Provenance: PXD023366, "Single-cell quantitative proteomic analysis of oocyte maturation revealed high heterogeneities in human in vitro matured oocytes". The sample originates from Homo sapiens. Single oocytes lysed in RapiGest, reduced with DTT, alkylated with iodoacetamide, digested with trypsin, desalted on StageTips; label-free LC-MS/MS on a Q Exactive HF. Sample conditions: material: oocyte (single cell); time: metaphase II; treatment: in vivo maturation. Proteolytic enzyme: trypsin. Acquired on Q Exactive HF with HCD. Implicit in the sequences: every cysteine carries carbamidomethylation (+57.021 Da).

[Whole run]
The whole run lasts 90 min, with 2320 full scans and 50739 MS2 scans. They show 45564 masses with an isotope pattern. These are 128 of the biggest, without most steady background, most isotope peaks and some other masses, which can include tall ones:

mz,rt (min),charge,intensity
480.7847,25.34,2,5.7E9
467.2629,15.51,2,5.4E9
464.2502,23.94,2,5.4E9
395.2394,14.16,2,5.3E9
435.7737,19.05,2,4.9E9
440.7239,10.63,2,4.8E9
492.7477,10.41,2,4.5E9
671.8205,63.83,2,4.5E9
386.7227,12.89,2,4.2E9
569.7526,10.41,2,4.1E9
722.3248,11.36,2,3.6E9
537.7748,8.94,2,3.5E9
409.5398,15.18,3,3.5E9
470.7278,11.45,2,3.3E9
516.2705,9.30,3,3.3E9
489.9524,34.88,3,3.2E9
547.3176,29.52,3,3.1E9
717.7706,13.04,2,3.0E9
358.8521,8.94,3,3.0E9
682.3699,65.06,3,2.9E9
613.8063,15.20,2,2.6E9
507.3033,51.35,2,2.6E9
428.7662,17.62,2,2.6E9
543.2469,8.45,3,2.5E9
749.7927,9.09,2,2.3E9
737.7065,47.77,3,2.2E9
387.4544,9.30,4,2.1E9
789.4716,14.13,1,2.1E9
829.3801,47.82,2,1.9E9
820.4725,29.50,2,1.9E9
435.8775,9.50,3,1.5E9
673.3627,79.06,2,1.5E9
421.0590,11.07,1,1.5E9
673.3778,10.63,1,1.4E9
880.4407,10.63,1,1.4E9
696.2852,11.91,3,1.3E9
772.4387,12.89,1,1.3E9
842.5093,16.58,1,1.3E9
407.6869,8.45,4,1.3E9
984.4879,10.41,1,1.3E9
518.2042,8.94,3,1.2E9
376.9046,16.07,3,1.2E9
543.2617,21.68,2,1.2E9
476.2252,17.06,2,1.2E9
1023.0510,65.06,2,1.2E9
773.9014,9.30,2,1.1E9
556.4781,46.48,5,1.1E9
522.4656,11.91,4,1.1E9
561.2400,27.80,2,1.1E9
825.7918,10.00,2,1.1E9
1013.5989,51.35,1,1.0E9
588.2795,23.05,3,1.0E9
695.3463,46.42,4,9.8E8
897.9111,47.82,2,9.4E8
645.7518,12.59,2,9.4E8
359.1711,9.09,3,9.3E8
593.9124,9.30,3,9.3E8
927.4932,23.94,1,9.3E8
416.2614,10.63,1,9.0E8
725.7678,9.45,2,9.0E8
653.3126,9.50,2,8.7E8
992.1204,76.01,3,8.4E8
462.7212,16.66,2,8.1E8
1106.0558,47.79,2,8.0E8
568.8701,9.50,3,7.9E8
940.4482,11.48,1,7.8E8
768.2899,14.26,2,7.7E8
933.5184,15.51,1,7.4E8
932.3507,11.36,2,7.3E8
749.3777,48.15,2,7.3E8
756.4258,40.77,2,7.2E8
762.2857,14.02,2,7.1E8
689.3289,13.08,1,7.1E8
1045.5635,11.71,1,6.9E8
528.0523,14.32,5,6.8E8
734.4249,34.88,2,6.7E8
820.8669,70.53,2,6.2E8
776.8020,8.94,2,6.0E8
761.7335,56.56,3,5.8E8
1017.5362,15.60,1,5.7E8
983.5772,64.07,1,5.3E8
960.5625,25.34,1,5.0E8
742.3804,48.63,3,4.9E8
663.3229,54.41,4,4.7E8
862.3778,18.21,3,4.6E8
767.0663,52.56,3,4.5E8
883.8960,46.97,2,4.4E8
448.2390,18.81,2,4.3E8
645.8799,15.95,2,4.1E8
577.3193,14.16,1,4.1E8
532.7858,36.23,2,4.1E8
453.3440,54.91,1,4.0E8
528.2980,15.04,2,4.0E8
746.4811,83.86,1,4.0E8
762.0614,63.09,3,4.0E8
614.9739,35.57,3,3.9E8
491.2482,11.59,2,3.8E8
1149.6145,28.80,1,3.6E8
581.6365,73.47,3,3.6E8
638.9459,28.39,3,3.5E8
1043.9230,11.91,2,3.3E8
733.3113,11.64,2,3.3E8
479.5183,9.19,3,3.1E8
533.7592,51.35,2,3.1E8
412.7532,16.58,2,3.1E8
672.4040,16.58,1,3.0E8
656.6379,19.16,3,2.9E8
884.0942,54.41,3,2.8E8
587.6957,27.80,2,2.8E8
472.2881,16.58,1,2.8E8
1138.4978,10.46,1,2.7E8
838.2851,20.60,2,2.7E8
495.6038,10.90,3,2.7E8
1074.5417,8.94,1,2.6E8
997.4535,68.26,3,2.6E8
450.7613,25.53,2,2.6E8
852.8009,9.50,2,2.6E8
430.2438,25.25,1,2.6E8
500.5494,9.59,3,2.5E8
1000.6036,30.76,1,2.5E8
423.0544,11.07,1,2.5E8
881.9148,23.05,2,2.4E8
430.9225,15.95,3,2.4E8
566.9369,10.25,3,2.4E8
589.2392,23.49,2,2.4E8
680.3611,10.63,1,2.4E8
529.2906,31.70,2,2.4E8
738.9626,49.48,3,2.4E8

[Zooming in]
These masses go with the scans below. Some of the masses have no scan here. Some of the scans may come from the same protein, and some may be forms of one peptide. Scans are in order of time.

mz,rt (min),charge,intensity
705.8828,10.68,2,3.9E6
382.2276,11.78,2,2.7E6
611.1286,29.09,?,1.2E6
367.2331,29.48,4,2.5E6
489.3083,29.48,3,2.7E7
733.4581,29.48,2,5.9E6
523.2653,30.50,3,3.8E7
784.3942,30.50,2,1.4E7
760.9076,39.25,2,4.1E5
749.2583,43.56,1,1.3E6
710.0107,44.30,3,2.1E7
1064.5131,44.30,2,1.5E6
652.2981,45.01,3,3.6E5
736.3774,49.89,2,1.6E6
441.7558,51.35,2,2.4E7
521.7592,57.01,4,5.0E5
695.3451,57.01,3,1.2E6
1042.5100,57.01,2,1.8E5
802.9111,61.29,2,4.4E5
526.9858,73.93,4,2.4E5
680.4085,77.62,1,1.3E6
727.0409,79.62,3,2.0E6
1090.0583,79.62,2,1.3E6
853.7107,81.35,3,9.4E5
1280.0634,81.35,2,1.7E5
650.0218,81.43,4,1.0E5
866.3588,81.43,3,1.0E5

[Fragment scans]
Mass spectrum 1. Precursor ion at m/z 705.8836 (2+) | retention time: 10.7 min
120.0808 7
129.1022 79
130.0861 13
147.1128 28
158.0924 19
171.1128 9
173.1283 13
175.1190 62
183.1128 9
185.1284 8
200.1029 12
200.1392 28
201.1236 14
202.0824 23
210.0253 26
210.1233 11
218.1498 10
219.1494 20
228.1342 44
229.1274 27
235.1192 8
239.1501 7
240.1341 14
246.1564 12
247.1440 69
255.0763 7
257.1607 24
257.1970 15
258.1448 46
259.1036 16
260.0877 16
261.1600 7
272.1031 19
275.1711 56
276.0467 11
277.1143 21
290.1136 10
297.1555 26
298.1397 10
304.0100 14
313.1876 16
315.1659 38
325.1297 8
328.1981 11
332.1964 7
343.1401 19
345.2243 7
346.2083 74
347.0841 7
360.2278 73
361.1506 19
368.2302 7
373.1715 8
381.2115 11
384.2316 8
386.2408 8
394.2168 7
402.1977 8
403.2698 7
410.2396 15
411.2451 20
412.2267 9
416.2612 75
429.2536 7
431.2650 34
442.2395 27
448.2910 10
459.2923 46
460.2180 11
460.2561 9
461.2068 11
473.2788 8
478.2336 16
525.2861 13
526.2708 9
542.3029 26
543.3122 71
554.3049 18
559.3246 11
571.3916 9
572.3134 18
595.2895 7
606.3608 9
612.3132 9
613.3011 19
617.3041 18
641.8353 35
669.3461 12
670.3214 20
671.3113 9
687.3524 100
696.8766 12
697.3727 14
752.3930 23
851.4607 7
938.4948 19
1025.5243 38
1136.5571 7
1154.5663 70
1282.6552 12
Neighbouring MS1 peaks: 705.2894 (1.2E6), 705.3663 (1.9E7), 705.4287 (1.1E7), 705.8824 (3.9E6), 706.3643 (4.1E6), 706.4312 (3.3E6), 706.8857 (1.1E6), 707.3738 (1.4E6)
Interpretation: KKESSVTEFISR
Match probability: 0.99
What each peak is: 1154.5663 y10, 175.1190 y1, 1025.5243 y9, 641.8353 y11 2+, 752.3930 y6, 158.0924 y1-NH3, 938.4948 y8, 257.1970 b2, 697.3727 p-NH3 2+, 696.8766 p-H2O 2+, 1282.6552 y11, 386.2408 b3, 120.0808 imm F, 851.4607 y7, 368.2302 b3-H2O, 1136.5571 y10-H2O

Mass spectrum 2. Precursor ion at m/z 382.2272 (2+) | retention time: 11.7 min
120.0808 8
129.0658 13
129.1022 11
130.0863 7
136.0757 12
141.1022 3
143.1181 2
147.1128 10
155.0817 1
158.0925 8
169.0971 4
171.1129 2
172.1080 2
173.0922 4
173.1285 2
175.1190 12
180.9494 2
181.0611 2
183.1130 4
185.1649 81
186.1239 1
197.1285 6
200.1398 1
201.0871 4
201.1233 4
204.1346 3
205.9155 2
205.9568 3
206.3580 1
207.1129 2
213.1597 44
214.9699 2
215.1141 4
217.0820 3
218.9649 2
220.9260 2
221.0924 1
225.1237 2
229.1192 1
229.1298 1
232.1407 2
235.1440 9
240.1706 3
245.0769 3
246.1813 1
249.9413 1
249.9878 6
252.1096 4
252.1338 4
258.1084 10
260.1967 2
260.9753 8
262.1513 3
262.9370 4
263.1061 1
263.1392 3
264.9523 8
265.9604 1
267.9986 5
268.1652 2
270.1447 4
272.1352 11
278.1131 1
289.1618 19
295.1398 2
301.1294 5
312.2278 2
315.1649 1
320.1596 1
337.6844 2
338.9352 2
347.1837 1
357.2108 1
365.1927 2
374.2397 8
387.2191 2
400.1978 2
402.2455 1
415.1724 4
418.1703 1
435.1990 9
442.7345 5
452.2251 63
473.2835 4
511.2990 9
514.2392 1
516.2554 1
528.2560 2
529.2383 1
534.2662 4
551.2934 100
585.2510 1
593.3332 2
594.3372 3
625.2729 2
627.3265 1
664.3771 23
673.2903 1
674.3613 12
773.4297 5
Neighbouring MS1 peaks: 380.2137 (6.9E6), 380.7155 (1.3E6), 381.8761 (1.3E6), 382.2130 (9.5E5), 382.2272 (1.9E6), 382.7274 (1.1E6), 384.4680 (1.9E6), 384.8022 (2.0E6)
Interpretation: VLVYGGR
Match probability: 0.99
What each peak is: 551.2934 y5, 185.1649 a2, 452.2251 y4, 213.1597 b2, 664.3771 y6, 289.1618 y3, 136.0757 imm Y, 175.1190 y1, 272.1352 y3-NH3, 435.1990 y4-NH3, 235.1440 int VY-CO, 158.0925 y1-NH3, 534.2662 y5-NH3, 215.1141 y2-NH3, 263.1392 int VY, 312.2278 b3, 232.1407 y2, 221.0924 int YG, 278.1131 int YGG, 320.1596 int VYG

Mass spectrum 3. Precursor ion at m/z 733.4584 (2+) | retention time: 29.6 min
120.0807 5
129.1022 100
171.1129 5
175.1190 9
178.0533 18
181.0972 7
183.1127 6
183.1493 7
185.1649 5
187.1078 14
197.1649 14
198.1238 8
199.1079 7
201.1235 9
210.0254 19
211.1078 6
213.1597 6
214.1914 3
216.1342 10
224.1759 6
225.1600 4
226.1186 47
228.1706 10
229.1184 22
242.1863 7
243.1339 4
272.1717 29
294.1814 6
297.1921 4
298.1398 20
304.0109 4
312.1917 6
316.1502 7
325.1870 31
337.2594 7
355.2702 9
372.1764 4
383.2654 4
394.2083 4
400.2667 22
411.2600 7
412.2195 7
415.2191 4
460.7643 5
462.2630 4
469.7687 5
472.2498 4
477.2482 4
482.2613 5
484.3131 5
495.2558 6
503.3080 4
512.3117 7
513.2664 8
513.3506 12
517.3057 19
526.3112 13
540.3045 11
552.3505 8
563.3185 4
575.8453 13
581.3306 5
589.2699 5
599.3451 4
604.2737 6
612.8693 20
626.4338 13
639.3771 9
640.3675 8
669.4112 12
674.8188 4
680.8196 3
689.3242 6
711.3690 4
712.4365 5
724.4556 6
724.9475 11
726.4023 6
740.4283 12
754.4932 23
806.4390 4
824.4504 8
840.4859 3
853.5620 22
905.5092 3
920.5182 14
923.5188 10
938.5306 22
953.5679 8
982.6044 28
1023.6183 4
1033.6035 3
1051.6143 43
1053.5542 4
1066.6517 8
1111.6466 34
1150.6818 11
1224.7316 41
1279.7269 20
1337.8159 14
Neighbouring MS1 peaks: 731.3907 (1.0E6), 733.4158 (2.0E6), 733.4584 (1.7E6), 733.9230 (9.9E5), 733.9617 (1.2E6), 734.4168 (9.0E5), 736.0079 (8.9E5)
Interpretation: KLLEEVQLLKPR
Match probability: 0.99
What each peak is: 1224.7316 y10, 1111.6466 y9, 272.1717 y2, 982.6044 y8, 754.4932 y6, 400.2667 y3, 853.5620 y7, 612.8693 y10 2+, 1337.8159 y11, 626.4338 y5, 669.4112 y11 2+, 513.3506 y4, 724.9475 p-NH3 2+, 175.1190 y1, 355.2702 b3, 953.5679 b8, 1066.6517 b9, 242.1863 b2, 337.2594 b3-H2O, 224.1759 b2-H2O, 724.4556 p-H2O 2+, 484.3131 b4, 372.1764 int LEE, 225.1600 b2-NH3, 840.4859 b7, 214.1914 a2

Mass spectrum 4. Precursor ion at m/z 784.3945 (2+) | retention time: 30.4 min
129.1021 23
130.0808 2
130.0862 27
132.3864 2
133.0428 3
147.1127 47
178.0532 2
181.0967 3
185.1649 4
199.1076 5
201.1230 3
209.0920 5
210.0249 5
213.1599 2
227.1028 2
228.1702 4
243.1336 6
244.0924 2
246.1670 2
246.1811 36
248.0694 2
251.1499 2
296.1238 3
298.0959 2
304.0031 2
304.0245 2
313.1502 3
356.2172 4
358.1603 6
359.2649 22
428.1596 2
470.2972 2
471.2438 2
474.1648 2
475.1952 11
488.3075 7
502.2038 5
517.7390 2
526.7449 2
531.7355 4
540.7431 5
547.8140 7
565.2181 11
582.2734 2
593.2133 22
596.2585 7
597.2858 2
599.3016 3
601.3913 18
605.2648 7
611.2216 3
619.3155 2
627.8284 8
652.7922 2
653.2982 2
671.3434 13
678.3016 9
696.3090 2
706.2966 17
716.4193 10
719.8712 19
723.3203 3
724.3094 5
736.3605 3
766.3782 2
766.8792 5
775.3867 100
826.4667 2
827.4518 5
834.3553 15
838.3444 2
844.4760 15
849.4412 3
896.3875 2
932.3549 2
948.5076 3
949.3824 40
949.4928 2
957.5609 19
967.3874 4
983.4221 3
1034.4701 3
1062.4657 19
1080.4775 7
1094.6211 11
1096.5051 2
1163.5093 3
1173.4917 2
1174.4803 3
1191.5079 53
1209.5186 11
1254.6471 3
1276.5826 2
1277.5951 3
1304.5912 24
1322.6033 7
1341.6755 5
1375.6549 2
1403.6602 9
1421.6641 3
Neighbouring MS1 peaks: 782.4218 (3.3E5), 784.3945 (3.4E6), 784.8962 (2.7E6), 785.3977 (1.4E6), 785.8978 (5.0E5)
Interpretation: EPSCHLQDLELVK
Match probability: 0.99
What each peak is: 775.3867 p-H2O 2+, 1191.5079 b10-H2O, 147.1127 y1, 949.3824 b8-H2O, 246.1811 y2, 130.0862 y1-NH3, 1304.5912 b11-H2O, 129.1021 y1-H2O, 593.2133 b5-H2O, 359.2649 y3, 1062.4657 b9-H2O, 719.8712 y12 2+, 957.5609 y8, 601.3913 y5, 706.2966 b6-H2O, 834.3553 b7-H2O, 844.4760 y7, 671.3434 y11 2+, 1209.5186 b10, 1094.6211 y9, 475.1952 b8-H2O 2+, 716.4193 y6, 1403.6602 b12-H2O, 627.8284 y10 2+, 596.2585 b10-H2O 2+, 605.2648 b10 2+, 488.3075 y4, 547.8140 y9 2+, 1322.6033 b11, 1080.4775 b9, 243.1336 int LE, 358.1603 int DLE, 199.1076 a2, 724.3094 b6, 1341.6755 y11, 827.4518 y7-NH3, 540.7431 b9 2+, 209.0920 b2-H2O, 185.1649 int LV-CO, 228.1702 y2-H2O, 531.7355 b9-H2O 2+, 356.2172 int LEL, 967.3874 b8, 723.3203 int PSCHLQ, 611.2216 b5, 1421.6641 b12, 133.0428 imm C(cam), 296.1238 b3-H2O, 1254.6471 y10, 826.4667 y7-H2O, 298.0959 int CH, 653.2982 b11-NH3 2+, 470.2972 y4-H2O, 244.0924 int QD, 696.3090 a6, 251.1499 int HL, 619.3155 y10-NH3 2+, 227.1028 b2, 471.2438 int DLEL, 213.1599 int LV, 248.0694 int SC, 474.1648 b4

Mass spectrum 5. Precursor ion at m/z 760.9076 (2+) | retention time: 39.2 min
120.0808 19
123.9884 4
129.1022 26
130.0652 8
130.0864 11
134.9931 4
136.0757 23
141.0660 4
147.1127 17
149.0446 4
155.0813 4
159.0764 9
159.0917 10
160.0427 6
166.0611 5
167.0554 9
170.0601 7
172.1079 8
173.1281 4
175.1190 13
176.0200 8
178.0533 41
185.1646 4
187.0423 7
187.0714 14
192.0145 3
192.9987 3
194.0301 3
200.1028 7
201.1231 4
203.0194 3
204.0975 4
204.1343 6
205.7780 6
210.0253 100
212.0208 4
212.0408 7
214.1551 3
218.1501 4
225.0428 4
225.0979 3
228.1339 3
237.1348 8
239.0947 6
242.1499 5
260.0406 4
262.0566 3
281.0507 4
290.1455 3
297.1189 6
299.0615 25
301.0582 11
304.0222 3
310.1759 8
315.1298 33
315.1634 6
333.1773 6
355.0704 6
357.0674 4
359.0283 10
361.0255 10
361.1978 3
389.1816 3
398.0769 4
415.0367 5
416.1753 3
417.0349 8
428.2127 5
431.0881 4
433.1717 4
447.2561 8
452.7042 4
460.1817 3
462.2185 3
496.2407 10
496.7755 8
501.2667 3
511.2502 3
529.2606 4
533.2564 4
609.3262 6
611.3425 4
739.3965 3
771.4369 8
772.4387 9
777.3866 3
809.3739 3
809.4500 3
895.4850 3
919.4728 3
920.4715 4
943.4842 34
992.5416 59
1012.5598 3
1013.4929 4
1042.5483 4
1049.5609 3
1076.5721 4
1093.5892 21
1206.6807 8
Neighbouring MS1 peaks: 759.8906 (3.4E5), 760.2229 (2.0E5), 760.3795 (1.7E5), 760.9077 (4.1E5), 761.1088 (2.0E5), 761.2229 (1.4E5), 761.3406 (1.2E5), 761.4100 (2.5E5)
Interpretation: N(deam)AQITPGVQHLWR
Match probability: 0.98
What each peak is: 992.5416 y8, 315.1298 b3, 1093.5892 y9, 187.0714 b2, 175.1190 y1, 159.0917 imm W, 159.0764 a2, 496.7755 y8 2+, 1206.6807 y10, 297.1189 b3-H2O, 428.2127 b4, 611.3425 y4, 529.2606 b5, 1076.5721 y9-NH3, 895.4850 y7, 361.1978 y2, 739.3965 y5, 511.2502 b5-H2O, 501.2667 a5

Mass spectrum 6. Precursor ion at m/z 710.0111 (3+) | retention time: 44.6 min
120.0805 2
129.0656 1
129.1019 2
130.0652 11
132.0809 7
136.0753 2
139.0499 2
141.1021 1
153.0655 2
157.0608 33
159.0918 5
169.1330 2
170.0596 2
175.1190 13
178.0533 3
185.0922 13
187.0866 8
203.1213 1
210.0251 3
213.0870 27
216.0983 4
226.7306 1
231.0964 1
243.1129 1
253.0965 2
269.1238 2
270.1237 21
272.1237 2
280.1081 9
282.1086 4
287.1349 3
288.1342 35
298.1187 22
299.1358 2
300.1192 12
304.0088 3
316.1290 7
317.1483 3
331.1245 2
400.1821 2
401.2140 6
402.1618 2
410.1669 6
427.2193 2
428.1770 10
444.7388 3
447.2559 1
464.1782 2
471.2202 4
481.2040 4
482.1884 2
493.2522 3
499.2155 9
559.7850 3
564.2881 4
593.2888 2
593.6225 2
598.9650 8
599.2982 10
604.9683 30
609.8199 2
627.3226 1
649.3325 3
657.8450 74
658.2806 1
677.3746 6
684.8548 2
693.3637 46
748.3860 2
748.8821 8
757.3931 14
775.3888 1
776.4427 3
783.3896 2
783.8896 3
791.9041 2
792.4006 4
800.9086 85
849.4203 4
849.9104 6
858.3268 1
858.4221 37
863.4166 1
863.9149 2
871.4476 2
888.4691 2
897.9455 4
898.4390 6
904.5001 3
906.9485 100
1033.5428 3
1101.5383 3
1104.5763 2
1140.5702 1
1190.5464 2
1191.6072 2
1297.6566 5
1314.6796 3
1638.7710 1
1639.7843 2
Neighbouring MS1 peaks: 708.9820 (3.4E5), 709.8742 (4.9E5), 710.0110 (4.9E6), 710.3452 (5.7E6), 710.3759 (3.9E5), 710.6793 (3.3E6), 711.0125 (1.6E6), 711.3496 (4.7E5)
Interpretation: EWPDSQAPVTEIMSRPER
Match probability: 0.99
What each peak is: 906.9485 y16 2+, 800.9086 y14 2+, 657.8450 y11 2+, 693.3637 y12 2+, 858.4221 y15 2+, 288.1342 a2, 604.9683 y16 3+, 213.0870 int PD, 298.1187 b2-H2O, 757.3931 y13 2+, 185.0922 int PD-CO, 175.1190 y1, 300.1192 int PDS, 428.1770 int PDSQ, 499.2155 int PDSQA, 748.8821 y13-NH3 2+, 316.1290 b2, 898.4390 y16-NH3 2+, 401.2140 y3, 849.9104 y15-NH3 2+, 159.0918 imm W, 1297.6566 y11-NH3, 792.4006 y14-NH3 2+, 282.1086 int PDS-H2O, 897.9455 y16-H2O 2+, 216.0983 int SQ, 849.4203 y15-H2O 2+, 444.7388 y7 2+, 287.1349 y2-NH3, 559.7850 y9 2+, 649.3325 y11-NH3 2+, 1101.5383 y9-NH3, 1314.6796 y11, 748.3860 y13-H2O 2+, 791.9041 y14-H2O 2+, 684.8548 y12-NH3 2+, 888.4691 y7, 402.1618 int DSQA, 871.4476 y7-NH3, 331.1245 int DSQ, 427.2193 int PVTE, 775.3888 y6, 627.3226 y5-NH3, 231.0964 int TE
Likely also present: GAVSAEQVIAGFNR, charge 2, m/z 709.87; its peaks: 129.0656 b2, 493.2522 y4, 564.2881 y5, 677.3746 y6, 776.4427 y7, 904.5001 y8, 1033.5428 y9, 1104.5763 y10, 1191.6072 y11

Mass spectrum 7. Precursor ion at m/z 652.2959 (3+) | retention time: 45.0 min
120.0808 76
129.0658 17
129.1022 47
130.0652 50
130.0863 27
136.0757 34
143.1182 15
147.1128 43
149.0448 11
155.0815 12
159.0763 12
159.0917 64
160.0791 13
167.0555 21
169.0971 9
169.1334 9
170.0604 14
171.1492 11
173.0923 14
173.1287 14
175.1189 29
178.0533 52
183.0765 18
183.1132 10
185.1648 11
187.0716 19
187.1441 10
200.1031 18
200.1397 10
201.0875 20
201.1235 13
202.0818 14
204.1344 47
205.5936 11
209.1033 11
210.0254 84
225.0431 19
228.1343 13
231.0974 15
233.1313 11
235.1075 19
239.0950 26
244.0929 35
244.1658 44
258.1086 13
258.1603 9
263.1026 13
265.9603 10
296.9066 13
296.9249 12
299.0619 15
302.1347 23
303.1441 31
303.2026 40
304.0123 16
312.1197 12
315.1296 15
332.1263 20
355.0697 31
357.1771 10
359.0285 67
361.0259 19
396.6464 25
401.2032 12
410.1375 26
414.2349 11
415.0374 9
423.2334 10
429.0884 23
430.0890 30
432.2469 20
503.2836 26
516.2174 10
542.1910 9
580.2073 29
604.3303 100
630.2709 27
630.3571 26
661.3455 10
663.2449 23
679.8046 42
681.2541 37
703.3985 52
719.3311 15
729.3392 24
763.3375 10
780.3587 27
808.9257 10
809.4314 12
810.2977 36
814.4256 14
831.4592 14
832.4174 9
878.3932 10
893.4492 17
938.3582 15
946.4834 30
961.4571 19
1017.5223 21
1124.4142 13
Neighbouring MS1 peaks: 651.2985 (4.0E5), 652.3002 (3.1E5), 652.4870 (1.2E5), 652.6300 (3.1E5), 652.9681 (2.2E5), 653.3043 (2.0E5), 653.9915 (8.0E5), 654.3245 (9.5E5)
Interpretation: M(ox)T(-h2o)DSFTEQADQVTAEVGK
Match probability: 0.25
Other candidates: M(ox)TDSFT(-h2o)EQADQVTAEVGK, 0.20; M(ox)TDS(-h2o)FTEQADQVTAEVGK, 0.20; M(ox)TD(-h2o)SFTEQADQVTAEVGK, 0.20; something unlisted, 0.15
What each peak is (top candidate): 604.3303 y6, 120.0808 imm F, 703.3985 y7, 129.1022 y1-H2O, 204.1344 y2, 147.1128 y1, 303.2026 y3, 681.2541 b6, 810.2977 b7, 946.4834 y9, 580.2073 b5, 130.0863 y1-NH3, 503.2836 y5, 302.1347 int TAE, 663.2449 b6-H2O, 1017.5223 y10, 432.2469 y4, 315.1296 int QAD, 938.3582 b8, 831.4592 y8, 814.4256 y8-NH3, 1124.4142 b10, 401.2032 int VTAE, 414.2349 y4-H2O, 357.1771 int AEVG

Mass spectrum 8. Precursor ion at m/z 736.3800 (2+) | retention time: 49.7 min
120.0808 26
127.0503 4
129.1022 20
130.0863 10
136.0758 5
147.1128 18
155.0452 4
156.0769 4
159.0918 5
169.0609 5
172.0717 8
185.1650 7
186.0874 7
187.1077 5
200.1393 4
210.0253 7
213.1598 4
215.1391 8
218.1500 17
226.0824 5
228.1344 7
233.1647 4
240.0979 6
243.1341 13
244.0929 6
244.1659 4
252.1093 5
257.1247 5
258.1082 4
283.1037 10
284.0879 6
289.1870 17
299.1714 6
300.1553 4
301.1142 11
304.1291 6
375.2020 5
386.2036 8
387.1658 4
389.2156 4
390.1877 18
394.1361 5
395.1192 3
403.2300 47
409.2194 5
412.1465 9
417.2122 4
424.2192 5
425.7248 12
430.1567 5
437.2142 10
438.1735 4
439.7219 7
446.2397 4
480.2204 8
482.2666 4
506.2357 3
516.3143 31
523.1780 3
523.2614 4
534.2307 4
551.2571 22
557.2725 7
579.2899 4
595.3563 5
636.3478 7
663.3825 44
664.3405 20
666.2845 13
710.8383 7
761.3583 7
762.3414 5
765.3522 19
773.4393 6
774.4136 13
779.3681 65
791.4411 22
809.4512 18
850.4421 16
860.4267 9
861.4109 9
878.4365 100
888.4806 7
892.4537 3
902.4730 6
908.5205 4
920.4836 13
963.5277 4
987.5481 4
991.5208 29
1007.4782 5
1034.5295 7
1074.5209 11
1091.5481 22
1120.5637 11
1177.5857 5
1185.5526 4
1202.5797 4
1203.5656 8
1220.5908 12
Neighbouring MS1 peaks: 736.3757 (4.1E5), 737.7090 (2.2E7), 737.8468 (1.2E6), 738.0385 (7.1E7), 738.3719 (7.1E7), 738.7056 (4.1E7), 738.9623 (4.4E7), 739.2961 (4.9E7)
Interpretation: no reliable match

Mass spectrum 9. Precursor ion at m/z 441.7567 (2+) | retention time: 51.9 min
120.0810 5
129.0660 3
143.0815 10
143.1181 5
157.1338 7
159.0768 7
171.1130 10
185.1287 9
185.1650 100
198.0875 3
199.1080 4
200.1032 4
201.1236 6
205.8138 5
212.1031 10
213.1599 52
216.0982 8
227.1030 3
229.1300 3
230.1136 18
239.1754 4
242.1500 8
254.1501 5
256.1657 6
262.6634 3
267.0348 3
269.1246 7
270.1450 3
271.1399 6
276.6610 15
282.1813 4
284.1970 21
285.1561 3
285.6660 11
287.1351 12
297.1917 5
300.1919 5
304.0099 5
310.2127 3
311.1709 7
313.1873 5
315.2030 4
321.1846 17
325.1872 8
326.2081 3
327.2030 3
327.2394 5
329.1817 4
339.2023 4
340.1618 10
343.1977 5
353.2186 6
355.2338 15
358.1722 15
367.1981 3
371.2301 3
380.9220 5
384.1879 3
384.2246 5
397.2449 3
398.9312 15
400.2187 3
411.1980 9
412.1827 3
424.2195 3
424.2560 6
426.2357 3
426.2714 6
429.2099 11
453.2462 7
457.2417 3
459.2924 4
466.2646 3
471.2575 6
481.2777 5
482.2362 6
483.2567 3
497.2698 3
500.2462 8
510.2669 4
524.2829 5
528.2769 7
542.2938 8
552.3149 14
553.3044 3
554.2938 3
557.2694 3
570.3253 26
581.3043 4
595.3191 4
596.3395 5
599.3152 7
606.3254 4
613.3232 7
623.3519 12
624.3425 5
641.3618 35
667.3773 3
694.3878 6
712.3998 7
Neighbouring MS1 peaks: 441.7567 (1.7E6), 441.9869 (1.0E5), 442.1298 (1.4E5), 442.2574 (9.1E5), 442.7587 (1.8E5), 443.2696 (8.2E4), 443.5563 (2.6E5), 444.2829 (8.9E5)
Interpretation: IGLAE(-h2o)EIR
Match probability: 0.30
Other candidates: IGLAEE(-h2o)IR, 0.05; something unlisted, 0.65
What each peak is (top candidate): 284.1970 b3, 355.2338 b4, 171.1130 b2, 712.3998 y6, 528.2769 y4, 599.3152 y5, 694.3878 y6-H2O, 327.2394 a4, 143.1181 a2, 510.2669 y4-H2O, 581.3043 y5-H2O, 466.2646 b5, 400.2187 y3-NH3

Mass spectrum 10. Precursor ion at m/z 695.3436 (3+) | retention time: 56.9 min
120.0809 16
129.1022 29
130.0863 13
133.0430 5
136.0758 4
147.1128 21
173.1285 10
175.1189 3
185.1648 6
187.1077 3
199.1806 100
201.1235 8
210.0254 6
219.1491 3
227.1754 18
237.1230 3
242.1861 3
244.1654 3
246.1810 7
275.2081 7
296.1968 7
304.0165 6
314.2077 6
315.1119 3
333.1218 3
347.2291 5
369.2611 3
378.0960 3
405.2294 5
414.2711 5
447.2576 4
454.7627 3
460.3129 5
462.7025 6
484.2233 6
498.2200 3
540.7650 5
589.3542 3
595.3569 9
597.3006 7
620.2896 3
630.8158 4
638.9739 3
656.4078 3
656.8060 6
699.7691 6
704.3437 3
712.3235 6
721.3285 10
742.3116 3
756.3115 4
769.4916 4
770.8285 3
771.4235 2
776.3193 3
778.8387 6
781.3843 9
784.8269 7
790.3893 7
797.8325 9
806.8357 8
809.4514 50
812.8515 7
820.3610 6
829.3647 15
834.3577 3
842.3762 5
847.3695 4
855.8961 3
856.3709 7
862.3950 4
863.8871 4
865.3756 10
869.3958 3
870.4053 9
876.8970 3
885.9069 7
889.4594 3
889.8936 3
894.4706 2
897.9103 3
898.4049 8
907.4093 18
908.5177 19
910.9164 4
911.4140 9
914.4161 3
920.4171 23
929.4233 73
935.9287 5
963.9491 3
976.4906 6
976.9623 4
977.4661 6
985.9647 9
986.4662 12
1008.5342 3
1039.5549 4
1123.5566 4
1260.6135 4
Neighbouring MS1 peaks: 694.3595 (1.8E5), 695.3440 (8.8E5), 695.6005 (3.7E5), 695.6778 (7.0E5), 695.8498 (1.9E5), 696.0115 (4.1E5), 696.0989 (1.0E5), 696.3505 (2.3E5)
Interpretation: LISLTDENALSGNEELTVK, carrying a calcium ion in place of two protons (+37.947 Da) at an undetermined site
Match probability: 0.90
What each peak is: 199.1806 a2, 929.4233 y17 2+, 129.1022 y1-H2O, 920.4171 y17-H2O 2+, 147.1128 y1, 227.1754 b2, 829.3647 y15 2+, 130.0863 y1-NH3, 986.4662 y18 2+ isotope, 721.3285 y13 2+, 173.1285 int IS-CO, 985.9647 y18 2+, 201.1235 int IS, 885.9069 y16 2+, 246.1810 y2, 296.1968 b3-H2O, 712.3235 y13-H2O 2+, 314.2077 b3, 820.3610 y15-H2O 2+, 977.4661 y18-H2O 2+ isotope, 778.8387 y14 2+, 976.4906 y9, 347.2291 y3, 460.3129 y4, 976.9623 y18-H2O 2+, 876.8970 y16-H2O 2+, 589.3542 y5, 889.4594 y8

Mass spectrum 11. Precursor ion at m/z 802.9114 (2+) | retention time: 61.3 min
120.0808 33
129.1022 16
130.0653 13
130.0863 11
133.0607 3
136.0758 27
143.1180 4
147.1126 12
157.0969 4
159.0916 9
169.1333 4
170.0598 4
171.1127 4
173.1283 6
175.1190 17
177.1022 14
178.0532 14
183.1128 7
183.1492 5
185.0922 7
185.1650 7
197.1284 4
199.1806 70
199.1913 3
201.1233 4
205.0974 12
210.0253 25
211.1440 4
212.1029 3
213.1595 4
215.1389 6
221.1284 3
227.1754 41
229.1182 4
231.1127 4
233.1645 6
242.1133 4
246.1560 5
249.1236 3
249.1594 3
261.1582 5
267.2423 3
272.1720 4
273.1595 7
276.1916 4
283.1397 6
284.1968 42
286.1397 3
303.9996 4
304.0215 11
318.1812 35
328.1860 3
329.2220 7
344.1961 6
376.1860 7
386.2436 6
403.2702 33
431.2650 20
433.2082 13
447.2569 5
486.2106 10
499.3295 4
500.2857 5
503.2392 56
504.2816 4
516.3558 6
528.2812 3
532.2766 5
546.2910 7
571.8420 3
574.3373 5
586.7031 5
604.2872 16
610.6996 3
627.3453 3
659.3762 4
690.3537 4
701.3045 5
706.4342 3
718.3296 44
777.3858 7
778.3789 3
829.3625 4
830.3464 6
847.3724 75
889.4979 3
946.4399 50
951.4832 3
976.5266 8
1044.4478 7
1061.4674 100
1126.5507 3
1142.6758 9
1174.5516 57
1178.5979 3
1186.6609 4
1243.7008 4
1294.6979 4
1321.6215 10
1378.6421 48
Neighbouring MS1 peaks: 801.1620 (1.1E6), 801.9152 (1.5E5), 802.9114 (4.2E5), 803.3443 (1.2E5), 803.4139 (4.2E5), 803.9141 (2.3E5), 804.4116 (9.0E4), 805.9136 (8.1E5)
Interpretation: LLGFLDVENTPCAR
Match probability: 0.99
What each peak is: 1061.4674 y9, 847.3724 y7, 199.1806 a2, 1174.5516 y10, 503.2392 y4, 946.4399 y8, 1378.6421 y12, 718.3296 y6, 284.1968 b3, 227.1754 b2, 318.1812 int LGF, 403.2702 a4, 120.0808 imm F, 431.2650 b4, 175.1190 y1, 604.2872 y5, 177.1022 int GF-CO, 433.2082 int GFLD, 205.0974 int GF, 1321.6215 y11, 486.2106 y4-NH3, 1044.4478 y9-NH3, 376.1860 int FLD, 233.1645 int FL-CO, 830.3464 y7-NH3, 261.1582 int FL, 246.1560 y2, 701.3045 y6-NH3, 659.3762 b6, 171.1127 int LG, 201.1233 int LD-CO, 229.1182 int LD, 143.1180 int LG-CO, 829.3625 y7-H2O, 328.1860 int LDV

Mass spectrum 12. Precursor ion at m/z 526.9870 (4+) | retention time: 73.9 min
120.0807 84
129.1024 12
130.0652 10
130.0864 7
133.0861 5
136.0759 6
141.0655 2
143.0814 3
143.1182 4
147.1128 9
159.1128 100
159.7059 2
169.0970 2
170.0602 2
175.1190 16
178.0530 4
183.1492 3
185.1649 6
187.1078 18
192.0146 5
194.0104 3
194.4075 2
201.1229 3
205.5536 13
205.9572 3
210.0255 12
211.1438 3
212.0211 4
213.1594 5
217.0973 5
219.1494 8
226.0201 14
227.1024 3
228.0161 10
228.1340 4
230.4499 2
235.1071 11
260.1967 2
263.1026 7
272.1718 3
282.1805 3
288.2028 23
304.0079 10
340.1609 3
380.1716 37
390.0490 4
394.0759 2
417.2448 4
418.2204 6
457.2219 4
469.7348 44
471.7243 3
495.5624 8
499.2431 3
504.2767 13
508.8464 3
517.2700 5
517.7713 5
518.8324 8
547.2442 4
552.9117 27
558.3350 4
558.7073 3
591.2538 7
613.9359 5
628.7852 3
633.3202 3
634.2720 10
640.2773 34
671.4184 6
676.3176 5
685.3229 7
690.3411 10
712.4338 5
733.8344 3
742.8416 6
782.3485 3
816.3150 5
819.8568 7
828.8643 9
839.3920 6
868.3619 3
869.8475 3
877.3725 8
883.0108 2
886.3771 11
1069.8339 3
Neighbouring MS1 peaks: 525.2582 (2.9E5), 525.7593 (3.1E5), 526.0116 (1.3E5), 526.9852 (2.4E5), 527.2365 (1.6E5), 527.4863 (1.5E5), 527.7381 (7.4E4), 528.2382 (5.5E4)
Interpretation: unknown

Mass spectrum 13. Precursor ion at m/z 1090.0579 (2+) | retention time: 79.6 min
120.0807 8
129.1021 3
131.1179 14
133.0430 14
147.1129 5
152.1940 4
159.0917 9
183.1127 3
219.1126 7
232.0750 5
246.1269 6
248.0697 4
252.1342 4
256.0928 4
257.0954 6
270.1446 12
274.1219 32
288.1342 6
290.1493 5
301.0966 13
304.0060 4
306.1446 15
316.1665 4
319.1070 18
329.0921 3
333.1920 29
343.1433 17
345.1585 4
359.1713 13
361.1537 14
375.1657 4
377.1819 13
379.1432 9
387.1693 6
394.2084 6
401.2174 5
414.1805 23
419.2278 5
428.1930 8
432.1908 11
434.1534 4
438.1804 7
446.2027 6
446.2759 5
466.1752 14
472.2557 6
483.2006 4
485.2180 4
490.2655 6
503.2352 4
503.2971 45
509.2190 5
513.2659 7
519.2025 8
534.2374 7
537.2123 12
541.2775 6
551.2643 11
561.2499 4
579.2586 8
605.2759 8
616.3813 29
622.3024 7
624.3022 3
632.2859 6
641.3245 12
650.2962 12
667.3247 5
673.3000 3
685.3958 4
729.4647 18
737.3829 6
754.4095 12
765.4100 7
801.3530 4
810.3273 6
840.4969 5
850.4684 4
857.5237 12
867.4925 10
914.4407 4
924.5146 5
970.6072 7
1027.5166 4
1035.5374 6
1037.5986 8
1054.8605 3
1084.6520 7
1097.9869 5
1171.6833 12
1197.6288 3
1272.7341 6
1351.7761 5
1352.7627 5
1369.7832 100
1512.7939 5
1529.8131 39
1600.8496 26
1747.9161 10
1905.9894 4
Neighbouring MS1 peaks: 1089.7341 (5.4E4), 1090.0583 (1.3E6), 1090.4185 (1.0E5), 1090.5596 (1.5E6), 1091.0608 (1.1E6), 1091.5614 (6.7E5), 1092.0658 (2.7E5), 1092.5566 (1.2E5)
Interpretation: LCSAFACPTSNLQIIGLWK
Match probability: 0.99
What each peak is: 1369.7832 y12, 503.2971 y4, 1529.8131 y13, 274.1219 b2, 333.1920 y2, 616.3813 y5, 1600.8496 y14, 414.1805 b4-H2O, 319.1070 int CSA, 729.4647 y6, 343.1433 b3-H2O, 306.1446 int SAF, 466.1752 int CSAF, 361.1537 b3, 133.0430 imm C(cam), 377.1819 int SAFA, 301.0966 int CSA-H2O, 857.5237 y7, 650.2962 b6, 1171.6833 y10, 641.3245 int PTSNLQ, 432.1908 b4, 551.2643 a5, 1747.9161 y15, 159.0917 imm W, 379.1432 int FAC, 579.2586 b5, 120.0807 imm F, 970.6072 y8, 219.1126 int AF, 765.4100 y13 2+, 1084.6520 y9, 513.2659 int PTSNL, 622.3024 a6, 246.1269 a2, 632.2859 b6-H2O, 288.1342 int SAF-H2O, 1272.7341 y11, 810.3273 b7, 446.2759 y3, 147.1129 y1, 1352.7627 y12-NH3, 840.4969 y7-NH3, 1512.7939 y13-NH3, 290.1493 int AFA, 1351.7761 y12-H2O, 232.0750 int AC, 685.3958 y12 2+, 248.0697 int CS, 561.2499 b5-H2O, 1905.9894 y17, 316.1665 y2-NH3, 129.1021 y1-H2O

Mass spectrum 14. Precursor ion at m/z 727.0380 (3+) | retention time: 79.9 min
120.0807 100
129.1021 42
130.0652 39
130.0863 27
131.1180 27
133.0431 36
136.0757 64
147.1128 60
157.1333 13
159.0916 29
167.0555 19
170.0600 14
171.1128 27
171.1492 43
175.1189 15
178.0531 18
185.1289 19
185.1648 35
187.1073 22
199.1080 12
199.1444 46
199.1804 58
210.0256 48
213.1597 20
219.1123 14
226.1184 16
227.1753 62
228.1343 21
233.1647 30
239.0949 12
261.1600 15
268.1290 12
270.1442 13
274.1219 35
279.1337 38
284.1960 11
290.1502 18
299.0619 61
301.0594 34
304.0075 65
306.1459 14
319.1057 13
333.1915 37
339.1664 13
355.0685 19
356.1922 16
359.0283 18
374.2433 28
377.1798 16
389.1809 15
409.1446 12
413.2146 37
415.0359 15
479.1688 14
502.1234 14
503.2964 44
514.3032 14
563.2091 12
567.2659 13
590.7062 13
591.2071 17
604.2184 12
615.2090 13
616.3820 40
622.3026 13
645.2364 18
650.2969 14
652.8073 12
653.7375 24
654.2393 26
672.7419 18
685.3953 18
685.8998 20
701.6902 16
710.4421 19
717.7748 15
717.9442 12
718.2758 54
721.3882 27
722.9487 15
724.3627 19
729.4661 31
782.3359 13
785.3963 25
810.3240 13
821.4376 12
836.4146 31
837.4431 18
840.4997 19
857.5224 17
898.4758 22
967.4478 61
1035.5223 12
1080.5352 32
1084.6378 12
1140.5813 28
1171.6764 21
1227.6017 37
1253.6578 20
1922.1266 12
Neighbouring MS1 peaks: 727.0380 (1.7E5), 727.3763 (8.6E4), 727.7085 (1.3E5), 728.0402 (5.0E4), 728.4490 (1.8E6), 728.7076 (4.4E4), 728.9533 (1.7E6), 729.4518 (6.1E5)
Same neutral mass as scan 13, at another charge and at about the same time. The peaks in common include that scan's y1, y2, y4, y5, y6, y7, y10 and y12 2+.
Interpretation: LCSAFACPTSNLQIIGLWK
Match probability: 0.99
What each peak is: 120.0807 imm F, 147.1128 y1, 503.2964 y4, 129.1021 y1-H2O, 616.3820 y5, 333.1915 y2, 133.0431 imm C(cam), 274.1219 b2, 729.4661 y6, 159.0916 imm W, 130.0863 y1-NH3, 1171.6764 y10, 685.8998 y12 2+ isotope, 840.4997 y7-NH3, 290.1502 int AFA, 685.3953 y12 2+, 857.5224 y7, 377.1798 int SAFA, 356.1922 int NLQ, 650.2969 b6, 306.1459 int SAF, 782.3359 a7, 622.3026 a6, 319.1057 int CSA, 810.3240 b7, 284.1960 int IIG

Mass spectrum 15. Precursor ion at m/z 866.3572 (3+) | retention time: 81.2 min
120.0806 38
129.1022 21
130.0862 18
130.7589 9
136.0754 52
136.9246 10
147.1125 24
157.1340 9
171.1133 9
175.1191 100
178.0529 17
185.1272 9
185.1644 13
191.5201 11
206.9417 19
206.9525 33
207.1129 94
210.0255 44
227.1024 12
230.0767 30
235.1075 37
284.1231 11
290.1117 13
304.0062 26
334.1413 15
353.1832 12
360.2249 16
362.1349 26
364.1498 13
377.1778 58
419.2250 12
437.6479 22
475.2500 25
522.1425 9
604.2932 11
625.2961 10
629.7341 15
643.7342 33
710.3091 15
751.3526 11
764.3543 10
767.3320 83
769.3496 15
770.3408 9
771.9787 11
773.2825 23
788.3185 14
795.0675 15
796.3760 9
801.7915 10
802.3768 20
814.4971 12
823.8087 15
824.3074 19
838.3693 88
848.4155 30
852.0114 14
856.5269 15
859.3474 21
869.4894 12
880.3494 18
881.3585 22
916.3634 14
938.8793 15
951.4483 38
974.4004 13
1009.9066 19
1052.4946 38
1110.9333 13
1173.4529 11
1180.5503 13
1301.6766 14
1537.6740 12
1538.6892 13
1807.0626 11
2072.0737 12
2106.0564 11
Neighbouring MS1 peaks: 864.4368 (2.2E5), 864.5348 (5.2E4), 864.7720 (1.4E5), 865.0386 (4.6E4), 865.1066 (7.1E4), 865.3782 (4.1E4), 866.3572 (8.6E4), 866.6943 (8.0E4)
Interpretation: SFENTAADWPEMQTLAGAFDSDR, carrying a calcium ion in place of two protons (+37.947 Da) at an undetermined site
Match probability: 0.90
What each peak is: 175.1191 y1, 207.1129 a2, 838.3693 y8, 767.3320 y7, 377.1778 y3, 1052.4946 y10, 951.4483 y9, 120.0806 imm F, 235.1075 b2, 1009.9066 y18 2+, 334.1413 int AFD, 710.3091 y6, 769.3496 y14 2+, 938.8793 y16 2+, 788.3185 y21 3+, 1180.5503 y11, 974.4004 y17 2+, 1538.6892 y14 isotope, 364.1498 b3, 1537.6740 y14, 227.1024 int PE, 1173.4529 y21-NH3 2+, 157.1340 int LA-CO, 185.1272 int LA

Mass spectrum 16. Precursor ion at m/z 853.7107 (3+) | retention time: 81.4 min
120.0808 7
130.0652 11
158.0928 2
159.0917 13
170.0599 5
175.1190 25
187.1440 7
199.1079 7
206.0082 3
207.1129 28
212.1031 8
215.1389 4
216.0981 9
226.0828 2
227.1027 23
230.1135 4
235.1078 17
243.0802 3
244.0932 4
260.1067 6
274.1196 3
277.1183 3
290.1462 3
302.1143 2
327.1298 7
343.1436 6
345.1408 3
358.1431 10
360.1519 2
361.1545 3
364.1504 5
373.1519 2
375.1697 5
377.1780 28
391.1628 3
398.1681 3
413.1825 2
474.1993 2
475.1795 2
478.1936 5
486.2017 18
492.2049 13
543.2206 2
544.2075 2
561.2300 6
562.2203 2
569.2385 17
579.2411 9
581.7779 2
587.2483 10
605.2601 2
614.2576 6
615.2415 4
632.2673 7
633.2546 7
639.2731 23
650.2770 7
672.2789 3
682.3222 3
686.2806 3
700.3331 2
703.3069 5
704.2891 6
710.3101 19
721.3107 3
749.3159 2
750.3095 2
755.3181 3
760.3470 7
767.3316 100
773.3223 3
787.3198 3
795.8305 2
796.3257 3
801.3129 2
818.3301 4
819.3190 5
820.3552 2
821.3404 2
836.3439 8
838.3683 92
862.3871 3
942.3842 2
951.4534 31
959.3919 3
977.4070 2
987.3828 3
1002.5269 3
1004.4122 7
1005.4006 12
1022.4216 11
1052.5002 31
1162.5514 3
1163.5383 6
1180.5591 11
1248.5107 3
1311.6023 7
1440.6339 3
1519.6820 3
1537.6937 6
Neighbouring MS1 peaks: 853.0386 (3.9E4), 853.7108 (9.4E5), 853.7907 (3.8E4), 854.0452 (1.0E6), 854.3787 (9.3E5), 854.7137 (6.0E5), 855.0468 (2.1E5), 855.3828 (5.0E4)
Relative to scan 15, the neutral mass is about 37.94 Da lighter. Recurring here: scan 15's y3, y6, y7, y8, y9, y10, y11 and y14.
Interpretation: SFENTAADWPEMQTLAGAFDSDR
Match probability: 0.99
What each peak is: 767.3316 y7, 838.3683 y8, 1052.5002 y10, 951.4534 y9, 377.1780 y3, 207.1129 a2, 175.1190 y1, 227.1027 int PE, 639.2731 y5, 710.3101 y6, 486.2017 int PEMQ, 235.1078 b2, 159.0917 imm W, 492.2049 y4, 1005.4006 b9-NH3, 1022.4216 b9, 1180.5591 y11, 587.2483 int PEMQT, 358.1431 int PEM, 579.2411 b5, 216.0981 int NT, 212.1031 int QT-H2O, 836.3439 b8, 120.0808 imm F, 760.3470 y14-H2O 2+, 199.1079 int PE-CO, 1004.4122 b9-H2O, 1311.6023 y12, 650.2770 b6, 633.2546 b6-NH3, 632.2673 b6-H2O, 187.1440 int TL-CO, 327.1298 int ENT-H2O, 260.1067 int MQ, 1163.5383 y11-NH3, 343.1436 int MQT-H2O, 704.2891 b7-NH3, 561.2300 b5-H2O, 1537.6937 y14, 364.1504 b3, 819.3190 b8-NH3, 478.1936 b4, 703.3069 b7-H2O, 230.1135 int QT, 818.3301 b8-H2O, 244.0932 int EN, 215.1389 int TL, 721.3107 b7, 1519.6820 y14-H2O, 361.1545 int MQT, 345.1408 int ENT, 290.1462 y2, 391.1628 int FEN, 277.1183 int FE, 1162.5514 y11-H2O, 1248.5107 b11, 1440.6339 y13, 862.3871 y15 2+, 274.1196 int DW-CO, 413.1825 int WPE, 750.3095 y7-NH3, 749.3159 y7-H2O, 226.0828 int EN-H2O, 158.0928 y1-NH3, 700.3331 int PEMQTL, 821.3404 y8-NH3, 360.1519 y3-NH3, 474.1993 y4-H2O, 820.3552 y8-H2O, 562.2203 b5-NH3, 581.7779 y11-H2O 2+, 373.1519 int ADW, 475.1795 y4-NH3, 302.1143 int DW

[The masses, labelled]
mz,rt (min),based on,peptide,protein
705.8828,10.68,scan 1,KKESSVTEFISR,NLRP5
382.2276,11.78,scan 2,VLVYGGR,QDPR
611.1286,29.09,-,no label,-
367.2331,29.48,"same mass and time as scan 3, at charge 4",KLLEEVQLLKPR,NLRP5
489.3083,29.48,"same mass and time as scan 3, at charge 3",KLLEEVQLLKPR,NLRP5
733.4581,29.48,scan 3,KLLEEVQLLKPR,NLRP5
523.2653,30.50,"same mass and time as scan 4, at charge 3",EPSCHLQDLELVK,NLRP5
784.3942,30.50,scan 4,EPSCHLQDLELVK,NLRP5
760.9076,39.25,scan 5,N(deam)AQITPGVQHLWR,NLRP5
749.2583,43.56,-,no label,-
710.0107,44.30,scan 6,EWPDSQAPVTEIMSRPER,NLRP5
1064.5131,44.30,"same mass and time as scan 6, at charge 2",EWPDSQAPVTEIMSRPER,NLRP5
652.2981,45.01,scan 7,M(ox)T(-h2o)DSFTEQADQVTAEVGK (site uncertain),QDPR
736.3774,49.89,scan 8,no label,-
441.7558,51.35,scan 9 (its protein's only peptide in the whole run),IGLAE(-h2o)EIR (only a guess),"ACACA, if the peptide is right (rests on one peptide)"
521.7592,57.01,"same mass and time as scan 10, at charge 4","LISLTDENALSGNEELTVK plus a calcium ion in place of two protons (+37.947 Da), site not determined",HSP90B1
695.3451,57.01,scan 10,LISLTDENALSGNEELTVK + a calcium ion in place of two protons (+37.947 Da) (site open),HSP90B1
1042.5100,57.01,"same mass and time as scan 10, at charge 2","LISLTDENALSGNEELTVK plus a calcium ion in place of two protons (+37.947 Da), site not determined",HSP90B1
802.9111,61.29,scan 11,LLGFLDVENTPCAR,COX20
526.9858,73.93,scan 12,no label,-
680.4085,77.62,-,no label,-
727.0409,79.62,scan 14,LCSAFACPTSNLQIIGLWK,NLRP5
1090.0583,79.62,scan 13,LCSAFACPTSNLQIIGLWK,NLRP5
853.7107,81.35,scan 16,SFENTAADWPEMQTLAGAFDSDR,NLRP5
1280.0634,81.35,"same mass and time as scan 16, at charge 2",SFENTAADWPEMQTLAGAFDSDR,NLRP5
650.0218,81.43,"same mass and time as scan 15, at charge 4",SFENTAADWPEMQTLAGAFDSDR with a calcium ion in place of two protons (+37.947 Da); the site is not settled,NLRP5
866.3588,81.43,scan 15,"SFENTAADWPEMQTLAGAFDSDR, carrying a calcium ion in place of two protons (+37.947 Da) at an undetermined site",NLRP5

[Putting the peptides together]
- Scans 1, 3, 4, 5, 6, 13, 14, 15 and 16: 7 peptides of NACHT, LRR and PYD domains-containing protein 5 (NLRP5, P59047). These scans cover residues 252-274, 327-356, 819-831, 1034-1046, 1142-1160 and 1169-1180 of its 1200 residues.
- Scans 2 and 7: 2 peptides of Dihydropteridine reductase (QDPR, P09417). These scans cover residues 13-19 and 56-73 of its 244 residues.